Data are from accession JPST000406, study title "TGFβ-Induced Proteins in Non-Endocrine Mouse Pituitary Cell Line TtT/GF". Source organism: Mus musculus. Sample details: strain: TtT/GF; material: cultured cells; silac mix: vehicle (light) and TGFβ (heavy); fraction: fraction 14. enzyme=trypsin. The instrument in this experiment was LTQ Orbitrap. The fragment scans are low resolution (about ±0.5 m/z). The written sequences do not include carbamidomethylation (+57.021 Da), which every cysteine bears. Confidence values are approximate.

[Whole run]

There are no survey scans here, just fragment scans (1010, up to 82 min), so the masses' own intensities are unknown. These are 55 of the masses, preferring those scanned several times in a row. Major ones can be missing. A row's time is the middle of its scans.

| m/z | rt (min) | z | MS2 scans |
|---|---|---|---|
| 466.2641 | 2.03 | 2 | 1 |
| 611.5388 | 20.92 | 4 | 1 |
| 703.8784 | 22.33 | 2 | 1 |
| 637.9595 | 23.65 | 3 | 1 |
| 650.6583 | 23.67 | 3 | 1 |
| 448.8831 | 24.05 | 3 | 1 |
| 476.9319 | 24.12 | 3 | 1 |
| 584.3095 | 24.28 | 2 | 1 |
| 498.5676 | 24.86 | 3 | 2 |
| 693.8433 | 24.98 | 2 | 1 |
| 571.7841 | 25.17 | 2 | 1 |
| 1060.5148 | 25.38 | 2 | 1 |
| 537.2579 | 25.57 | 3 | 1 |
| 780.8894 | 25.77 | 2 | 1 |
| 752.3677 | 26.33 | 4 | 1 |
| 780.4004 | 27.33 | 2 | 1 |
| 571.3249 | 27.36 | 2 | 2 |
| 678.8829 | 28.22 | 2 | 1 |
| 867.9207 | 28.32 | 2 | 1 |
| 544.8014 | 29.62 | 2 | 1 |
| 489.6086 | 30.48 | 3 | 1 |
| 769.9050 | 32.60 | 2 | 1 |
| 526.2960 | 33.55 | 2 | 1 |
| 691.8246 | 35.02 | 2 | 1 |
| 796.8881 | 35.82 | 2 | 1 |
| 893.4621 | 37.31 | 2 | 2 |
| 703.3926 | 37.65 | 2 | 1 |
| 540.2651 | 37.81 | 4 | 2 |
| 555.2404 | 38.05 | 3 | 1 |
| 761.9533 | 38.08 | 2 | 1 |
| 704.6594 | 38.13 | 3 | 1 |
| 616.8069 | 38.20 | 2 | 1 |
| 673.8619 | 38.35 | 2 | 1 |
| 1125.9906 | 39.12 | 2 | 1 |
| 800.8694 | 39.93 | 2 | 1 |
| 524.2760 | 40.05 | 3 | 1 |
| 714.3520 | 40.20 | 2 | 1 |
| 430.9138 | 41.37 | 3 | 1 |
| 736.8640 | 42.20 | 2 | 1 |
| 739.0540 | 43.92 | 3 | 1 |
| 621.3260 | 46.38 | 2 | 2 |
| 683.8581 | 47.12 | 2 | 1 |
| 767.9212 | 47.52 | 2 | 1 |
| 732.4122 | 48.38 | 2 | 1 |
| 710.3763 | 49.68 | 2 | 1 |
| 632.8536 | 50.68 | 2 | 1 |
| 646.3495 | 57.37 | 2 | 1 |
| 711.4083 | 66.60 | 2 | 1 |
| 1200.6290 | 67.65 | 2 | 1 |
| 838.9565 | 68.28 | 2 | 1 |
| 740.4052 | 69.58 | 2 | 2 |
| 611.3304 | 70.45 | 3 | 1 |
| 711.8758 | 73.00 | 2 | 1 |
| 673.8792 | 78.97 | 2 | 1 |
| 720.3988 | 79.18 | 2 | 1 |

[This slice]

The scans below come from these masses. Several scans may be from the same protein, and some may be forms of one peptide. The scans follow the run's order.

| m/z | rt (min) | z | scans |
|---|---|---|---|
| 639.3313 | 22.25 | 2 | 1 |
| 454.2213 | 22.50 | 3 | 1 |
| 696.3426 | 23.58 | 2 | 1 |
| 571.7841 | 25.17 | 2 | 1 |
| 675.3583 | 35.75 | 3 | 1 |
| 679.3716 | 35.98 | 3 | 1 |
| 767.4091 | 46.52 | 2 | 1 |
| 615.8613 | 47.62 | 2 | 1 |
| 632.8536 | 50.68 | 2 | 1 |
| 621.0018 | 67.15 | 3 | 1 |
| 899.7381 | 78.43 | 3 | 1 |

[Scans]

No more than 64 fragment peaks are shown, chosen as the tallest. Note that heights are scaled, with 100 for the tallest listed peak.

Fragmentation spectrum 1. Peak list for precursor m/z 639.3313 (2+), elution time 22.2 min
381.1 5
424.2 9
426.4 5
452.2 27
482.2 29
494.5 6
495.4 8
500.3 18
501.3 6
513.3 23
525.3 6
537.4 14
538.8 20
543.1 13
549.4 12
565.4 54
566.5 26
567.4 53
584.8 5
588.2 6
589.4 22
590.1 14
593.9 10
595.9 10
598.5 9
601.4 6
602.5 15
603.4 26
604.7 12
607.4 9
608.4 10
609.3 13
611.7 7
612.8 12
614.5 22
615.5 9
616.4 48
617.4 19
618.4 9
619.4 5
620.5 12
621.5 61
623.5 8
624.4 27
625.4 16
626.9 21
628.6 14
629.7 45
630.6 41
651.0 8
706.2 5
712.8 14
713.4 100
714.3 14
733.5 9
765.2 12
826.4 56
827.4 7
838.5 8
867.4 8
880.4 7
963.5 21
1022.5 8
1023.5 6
ID: SNLHIAESTSGR(+6.02)
P(correct): 99%
Source protein: Large ribosomal subunit protein uL22m (Mrpl22, Q8BU88)
Peak annotations: 713.4 = y7, 826.4 = y8, 565.4 = b5, 482.2 = y9^2, 452.2 = b4, 566.5 = b5 13C, 513.3 = y5, 963.5 = y9, 538.8 = y10^2, 537.4 = a5, 714.3 = y7 13C, 765.2 = b7, 595.9 = y11^2, 424.2 = a4, 1022.5 = b10-18, 495.4 = y5-18, 827.4 = y8 13C, 426.4 = y4

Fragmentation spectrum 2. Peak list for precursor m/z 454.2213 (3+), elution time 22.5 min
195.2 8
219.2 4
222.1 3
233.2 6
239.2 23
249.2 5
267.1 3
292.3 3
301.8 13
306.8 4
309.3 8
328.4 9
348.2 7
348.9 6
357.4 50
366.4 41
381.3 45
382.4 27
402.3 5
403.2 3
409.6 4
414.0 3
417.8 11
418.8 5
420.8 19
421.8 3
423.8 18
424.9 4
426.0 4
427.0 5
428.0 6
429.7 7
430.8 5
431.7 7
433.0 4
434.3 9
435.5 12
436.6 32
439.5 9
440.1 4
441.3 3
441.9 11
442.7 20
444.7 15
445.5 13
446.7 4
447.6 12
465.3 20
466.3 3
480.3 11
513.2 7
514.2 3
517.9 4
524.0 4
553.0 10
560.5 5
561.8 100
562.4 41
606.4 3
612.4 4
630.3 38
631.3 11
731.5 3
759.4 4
ID: THYLDEHHFR(+6.02)
P(correct): 99%
Source protein: tRNA pseudouridine synthase Pus10 (Pus10, Q9D3U0)
Peak annotations: 561.8 = y8^2, 357.4 = y5-18^2, 366.4 = y5^2, 630.3 = b5 or y9^2, 239.2 = b2, 465.3 = y3, 420.8 = y9^3, 423.8 = y6^2, 301.8 = y4^2, 480.3 = y7^2, 553.0 = y8-18^2, 328.4 = y2, 759.4 = b6, 466.3 = y3 13C, 731.5 = y5

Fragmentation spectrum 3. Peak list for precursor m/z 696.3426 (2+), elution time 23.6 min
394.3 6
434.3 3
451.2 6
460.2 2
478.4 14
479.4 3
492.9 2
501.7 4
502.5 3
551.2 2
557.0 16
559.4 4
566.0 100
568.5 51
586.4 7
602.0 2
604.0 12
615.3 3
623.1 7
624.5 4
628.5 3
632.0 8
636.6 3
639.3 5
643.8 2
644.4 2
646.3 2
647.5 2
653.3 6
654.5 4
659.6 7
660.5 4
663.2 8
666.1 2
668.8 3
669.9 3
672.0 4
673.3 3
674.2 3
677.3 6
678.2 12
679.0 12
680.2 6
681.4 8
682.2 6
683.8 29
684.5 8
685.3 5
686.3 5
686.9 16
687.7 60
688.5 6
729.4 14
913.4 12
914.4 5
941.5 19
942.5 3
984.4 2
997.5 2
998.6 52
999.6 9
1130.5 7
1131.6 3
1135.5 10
ID: NAAHGPDTFASAAR(+6.02)
P(correct): 99%
Source protein: Nucleoside diphosphate kinase homolog 7 (Nme7, Q9QXL8)
Peak annotations: 687.7 = p-18^2, 998.6 = y10, 568.5 = y11^2, 941.5 = y9, 729.4 = y7, 604.0 = y12^2, 1135.5 = y11, 999.6 = y10 13C, 663.2 = b7, 451.2 = b5, 394.3 = b4, 434.3 = b5-17, 942.5 = y9 13C, 628.5 = y6, 646.3 = b7-17

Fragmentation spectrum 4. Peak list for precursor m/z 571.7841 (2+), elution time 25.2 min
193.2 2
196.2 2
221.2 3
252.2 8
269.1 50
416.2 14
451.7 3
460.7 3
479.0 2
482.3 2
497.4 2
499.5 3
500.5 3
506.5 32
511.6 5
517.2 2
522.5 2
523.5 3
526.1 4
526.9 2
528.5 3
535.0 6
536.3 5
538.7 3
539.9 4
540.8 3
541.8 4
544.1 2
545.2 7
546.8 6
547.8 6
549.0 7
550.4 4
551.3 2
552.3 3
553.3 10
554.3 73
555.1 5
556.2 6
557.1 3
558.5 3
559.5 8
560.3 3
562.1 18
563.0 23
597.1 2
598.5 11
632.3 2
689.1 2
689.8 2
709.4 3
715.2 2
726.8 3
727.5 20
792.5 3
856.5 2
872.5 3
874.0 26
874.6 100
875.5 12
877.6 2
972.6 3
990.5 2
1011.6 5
ID: MHFESGSTLK(+6.02)
P(correct): 99%
Source protein: Ubiquitin carboxyl-terminal hydrolase isozyme L3 (Uchl3, Q9JKB1)
Peak annotations: 874.6 = y8, 269.1 = b2, 506.5 = y9^2, 563.0 = p-18^2, 727.5 = y7, 416.2 = b3, 875.5 = y8 13C, 598.5 = y6, 252.2 = b2-17, 545.2 = b4, 1011.6 = y9, 709.4 = y7-18, 972.6 = b9-18, 990.5 = b9, 632.3 = b5, 856.5 = y8-18

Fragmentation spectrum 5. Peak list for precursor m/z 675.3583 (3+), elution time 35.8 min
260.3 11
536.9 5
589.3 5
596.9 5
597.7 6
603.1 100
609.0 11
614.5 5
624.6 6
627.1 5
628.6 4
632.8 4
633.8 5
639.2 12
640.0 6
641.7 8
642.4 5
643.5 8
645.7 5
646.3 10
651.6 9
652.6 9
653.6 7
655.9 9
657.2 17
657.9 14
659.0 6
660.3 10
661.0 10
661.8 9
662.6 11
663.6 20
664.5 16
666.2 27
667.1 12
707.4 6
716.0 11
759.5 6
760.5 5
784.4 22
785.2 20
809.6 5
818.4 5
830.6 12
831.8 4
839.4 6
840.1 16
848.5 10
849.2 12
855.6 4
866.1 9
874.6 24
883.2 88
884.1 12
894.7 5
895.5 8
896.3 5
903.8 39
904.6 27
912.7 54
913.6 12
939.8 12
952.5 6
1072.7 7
ID: TVQQHQMVNQALKEEIK
P(correct): 99%
Source protein: BolA-like protein 3 (Bola3, Q8CEI1)
Peak annotations: 883.2 = b15^2, 912.7 = y15^2, 903.8 = y15-18^2 or y15-17^2, 784.4 = y13^2, 830.6 = y7, 939.8 = b16^2, 609.0 = y15^3, 716.0 = y12^2, 260.3 = y2, 848.5 = y14^2, 646.3 = y5, 1072.7 = y9, 759.5 = y6, 952.5 = b8, 536.9 = y9^2, 818.4 = b14^2, 831.8 = y7 13C

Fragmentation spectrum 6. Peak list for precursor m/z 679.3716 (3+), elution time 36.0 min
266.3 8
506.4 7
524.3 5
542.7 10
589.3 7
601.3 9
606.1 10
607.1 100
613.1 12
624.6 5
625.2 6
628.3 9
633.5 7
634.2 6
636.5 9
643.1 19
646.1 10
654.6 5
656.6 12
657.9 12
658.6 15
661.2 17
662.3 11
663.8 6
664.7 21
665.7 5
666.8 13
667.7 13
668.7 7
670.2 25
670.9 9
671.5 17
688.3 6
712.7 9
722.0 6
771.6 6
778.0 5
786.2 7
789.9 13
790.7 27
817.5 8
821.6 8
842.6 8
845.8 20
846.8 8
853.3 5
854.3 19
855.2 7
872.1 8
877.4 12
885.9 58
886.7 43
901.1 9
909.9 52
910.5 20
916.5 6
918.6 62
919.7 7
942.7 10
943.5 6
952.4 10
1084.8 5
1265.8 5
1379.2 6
Compared with scan 5, this peptide measures about 12.04 Da heavier. Recurring here: that scan's b8. Shifted by that mass, divided by the ion's charge: that scan's y6 to 771.6, y7 to 842.6, y9 to 1084.8, y9^2 to 542.7, y12^2 to 722.0.
ID: TVQQHQMVNQALK(+6.02)EEIK(+6.02)
P(correct): 99%
Source protein: BolA-like protein 3 (Bola3, Q8CEI1)
Peak annotations: 918.6 = y15^2, 885.9 = b15^2, 909.9 = y15-18^2 or y15-17^2, 790.7 = y13^2, 854.3 = y14^2, 657.9 = y11^2, 942.7 = b16^2, 952.4 = b8, 542.7 = y9^2, 842.6 = y7, 266.3 = y2, 821.6 = b14^2, 633.5 = b11^2, 506.4 = y4-18, 771.6 = y6, 722.0 = y12^2, 1084.8 = y9, 853.3 = b7, 1265.8 = b11, 524.3 = y4

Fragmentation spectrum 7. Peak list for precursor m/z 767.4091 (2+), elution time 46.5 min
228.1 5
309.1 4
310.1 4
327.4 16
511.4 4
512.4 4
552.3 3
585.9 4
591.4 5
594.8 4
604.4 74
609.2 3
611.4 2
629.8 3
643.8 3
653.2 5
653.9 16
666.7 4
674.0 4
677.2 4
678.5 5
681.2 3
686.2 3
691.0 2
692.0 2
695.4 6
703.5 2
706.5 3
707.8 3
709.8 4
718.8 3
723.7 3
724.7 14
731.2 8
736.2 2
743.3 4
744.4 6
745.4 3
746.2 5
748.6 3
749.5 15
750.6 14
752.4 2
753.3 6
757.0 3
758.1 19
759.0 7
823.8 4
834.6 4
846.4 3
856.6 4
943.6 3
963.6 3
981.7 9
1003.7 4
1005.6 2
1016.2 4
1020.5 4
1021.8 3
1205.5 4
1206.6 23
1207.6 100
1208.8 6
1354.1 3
ID: NLVPEFGVSSSHVR(+6.02)
P(correct): 99%
Source protein: CDP-diacylglycerol--glycerol-3-phosphate 3-phosphatidyltransferase, mitochondrial (Pgs1, Q8BHF7)
Peak annotations: 1207.6 = y11, 604.4 = y11^2, 758.1 = p-18^2, 327.4 = b3, 653.9 = y12^2, 981.7 = y9, 1208.8 = y11 13C, 228.1 = b2, 678.5 = y6, 591.4 = y5, 834.6 = y8, 856.6 = b8, 943.6 = b9, 963.6 = y9-18

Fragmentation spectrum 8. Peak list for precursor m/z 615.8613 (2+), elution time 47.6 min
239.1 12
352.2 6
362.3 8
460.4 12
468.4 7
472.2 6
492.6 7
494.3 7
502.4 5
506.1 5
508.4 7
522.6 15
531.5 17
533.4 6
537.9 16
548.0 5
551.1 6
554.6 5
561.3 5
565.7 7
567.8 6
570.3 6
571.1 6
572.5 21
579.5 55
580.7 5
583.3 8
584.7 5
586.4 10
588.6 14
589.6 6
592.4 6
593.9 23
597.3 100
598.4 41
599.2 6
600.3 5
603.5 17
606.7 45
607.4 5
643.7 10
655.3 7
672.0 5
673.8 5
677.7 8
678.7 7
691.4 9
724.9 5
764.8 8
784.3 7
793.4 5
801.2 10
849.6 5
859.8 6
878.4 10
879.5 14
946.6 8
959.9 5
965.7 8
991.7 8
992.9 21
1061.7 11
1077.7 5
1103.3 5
ID: THIDTVINALK(+6.02)
P(correct): 98%
Source protein: AP-2 complex subunit alpha-1 (Ap2a1, P17426)
Peak annotations: 606.7 = p-18^2, 992.9 = y9, 879.5 = y8, 239.1 = b2, 1061.7 = b10-17, 764.8 = y7, 965.7 = b9, 352.2 = b3

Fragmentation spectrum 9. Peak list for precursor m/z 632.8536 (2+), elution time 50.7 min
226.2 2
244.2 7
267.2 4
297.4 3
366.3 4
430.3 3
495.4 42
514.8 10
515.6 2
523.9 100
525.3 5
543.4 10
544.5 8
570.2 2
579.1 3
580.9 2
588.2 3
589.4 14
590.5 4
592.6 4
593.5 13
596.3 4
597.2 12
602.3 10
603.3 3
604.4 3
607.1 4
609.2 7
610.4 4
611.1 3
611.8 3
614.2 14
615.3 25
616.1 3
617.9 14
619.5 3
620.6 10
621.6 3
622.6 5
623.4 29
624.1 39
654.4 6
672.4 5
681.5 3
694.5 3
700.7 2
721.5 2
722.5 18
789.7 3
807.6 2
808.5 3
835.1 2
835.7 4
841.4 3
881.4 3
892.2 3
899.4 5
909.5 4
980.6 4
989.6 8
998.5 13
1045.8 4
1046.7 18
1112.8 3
ID: AFGPGLEGGLVNK(+6.02)
P(correct): 99%
Source protein: Filamin-C (Flnc, Q8VHX6)
Peak annotations: 523.9 = y11^2, 495.4 = y10^2, 624.1 = p-18^2, 1046.7 = y11, 722.5 = y7, 593.5 = y6, 998.5 = b11, 543.4 = b6, 514.8 = y11-18^2, 989.6 = y10, 654.4 = b7-18, 672.4 = b7, 525.3 = b6-18, 267.2 = y2, 366.3 = y3, 980.6 = b11-18, 297.4 = y6^2, 430.3 = b5

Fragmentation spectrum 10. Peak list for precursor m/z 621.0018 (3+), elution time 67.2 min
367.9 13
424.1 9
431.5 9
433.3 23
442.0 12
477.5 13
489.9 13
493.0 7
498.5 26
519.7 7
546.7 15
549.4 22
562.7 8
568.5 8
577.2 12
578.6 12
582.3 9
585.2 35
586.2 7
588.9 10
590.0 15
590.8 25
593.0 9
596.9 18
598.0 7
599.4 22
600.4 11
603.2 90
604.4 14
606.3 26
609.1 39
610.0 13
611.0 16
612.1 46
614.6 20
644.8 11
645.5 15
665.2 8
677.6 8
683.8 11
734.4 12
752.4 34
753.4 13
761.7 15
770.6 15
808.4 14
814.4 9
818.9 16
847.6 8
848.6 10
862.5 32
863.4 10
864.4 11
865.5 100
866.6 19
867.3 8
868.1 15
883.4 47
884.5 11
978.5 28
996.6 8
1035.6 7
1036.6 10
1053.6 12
ID: HSDELTSLLGYFPNK(+6.02)K(+6.02)
P(correct): 99%
Source protein: DNA repair protein RAD50 (Rad50, P70388)
Peak annotations: 865.5 = y7, 883.4 = b8, 609.1 = b11^2, 862.5 = y15^2, 978.5 = y8 or b9-18, 498.5 = y4, 433.3 = b8-18^2 or y7^2, 866.6 = y7 13C, 818.9 = y14^2, 645.5 = y5, 590.0 = y10^2, 761.7 = y13^2, 546.7 = y9^2 or y14^3, 808.4 = y6, 489.9 = y8^2 or b9-18^2, 1053.6 = b10, 884.5 = b8 13C, 848.6 = y7-17, 582.3 = b5, 847.6 = y7-18, 996.6 = b9, 665.2 = b6-18, 1035.6 = b10-18

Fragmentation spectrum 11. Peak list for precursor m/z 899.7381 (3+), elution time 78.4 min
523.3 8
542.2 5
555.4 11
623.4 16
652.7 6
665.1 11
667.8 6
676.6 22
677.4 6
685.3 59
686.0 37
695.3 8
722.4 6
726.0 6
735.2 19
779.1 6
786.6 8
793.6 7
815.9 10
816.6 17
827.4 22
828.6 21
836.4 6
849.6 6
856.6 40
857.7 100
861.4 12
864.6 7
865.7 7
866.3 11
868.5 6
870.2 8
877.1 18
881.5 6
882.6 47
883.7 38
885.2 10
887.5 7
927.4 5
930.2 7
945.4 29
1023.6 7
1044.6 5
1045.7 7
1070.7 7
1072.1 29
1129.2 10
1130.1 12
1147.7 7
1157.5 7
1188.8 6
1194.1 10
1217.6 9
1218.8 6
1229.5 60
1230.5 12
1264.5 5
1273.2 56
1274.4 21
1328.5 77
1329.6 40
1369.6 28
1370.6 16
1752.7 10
ID: APLATGEDDDDEVPDLVENFDEASK(+6.02)
P(correct): 90%
Source protein: Transcription factor BTF3 (Btf3, Q64152)
Peak annotations: 1328.5 = b13, 1229.5 = b12 or b23^2, 685.3 = y12^2, 1273.2 = b24^2, 1329.6 = b13 13C, 856.6 = y15^2, 945.4 = y8, 1072.1 = b20^2, 1369.6 = y12, 827.4 = b16^2, 735.2 = y13^2, 877.1 = b17^2, 1370.6 = y12 13C, 665.1 = b13^2, 555.4 = y5, 1752.7 = b17, 1194.1 = b22^2, 1157.5 = y10, 726.0 = y13-18^2, 927.4 = y8-18, 1044.6 = y9

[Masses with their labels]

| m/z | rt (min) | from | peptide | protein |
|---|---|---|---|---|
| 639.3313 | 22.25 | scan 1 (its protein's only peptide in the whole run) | SNLHIAESTSGR(+6.02) | Mrpl22 (rests on one peptide) |
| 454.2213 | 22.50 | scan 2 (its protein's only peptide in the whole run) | THYLDEHHFR(+6.02) | Pus10 (rests on one peptide) |
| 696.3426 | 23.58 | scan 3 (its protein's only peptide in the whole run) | NAAHGPDTFASAAR(+6.02) | Nme7 (rests on one peptide) |
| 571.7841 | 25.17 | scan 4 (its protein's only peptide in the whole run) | MHFESGSTLK(+6.02) | Uchl3 (rests on one peptide) |
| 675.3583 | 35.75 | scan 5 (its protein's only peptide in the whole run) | TVQQHQMVNQALKEEIK | Bola3 (rests on one peptide) |
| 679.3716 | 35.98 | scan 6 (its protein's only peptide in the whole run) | TVQQHQMVNQALK(+6.02)EEIK(+6.02) | Bola3 (rests on one peptide) |
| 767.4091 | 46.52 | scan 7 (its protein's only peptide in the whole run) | NLVPEFGVSSSHVR(+6.02) | Pgs1 (rests on one peptide) |
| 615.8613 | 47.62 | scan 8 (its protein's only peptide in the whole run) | THIDTVINALK(+6.02) | Ap2a1 (rests on one peptide) |
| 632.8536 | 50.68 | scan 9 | AFGPGLEGGLVNK(+6.02) | Flnc |
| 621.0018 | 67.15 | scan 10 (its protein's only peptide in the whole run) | HSDELTSLLGYFPNK(+6.02)K(+6.02) | Rad50 (rests on one peptide) |
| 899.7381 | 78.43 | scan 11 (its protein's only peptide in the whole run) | APLATGEDDDDEVPDLVENFDEASK(+6.02) | Btf3 (rests on one peptide) |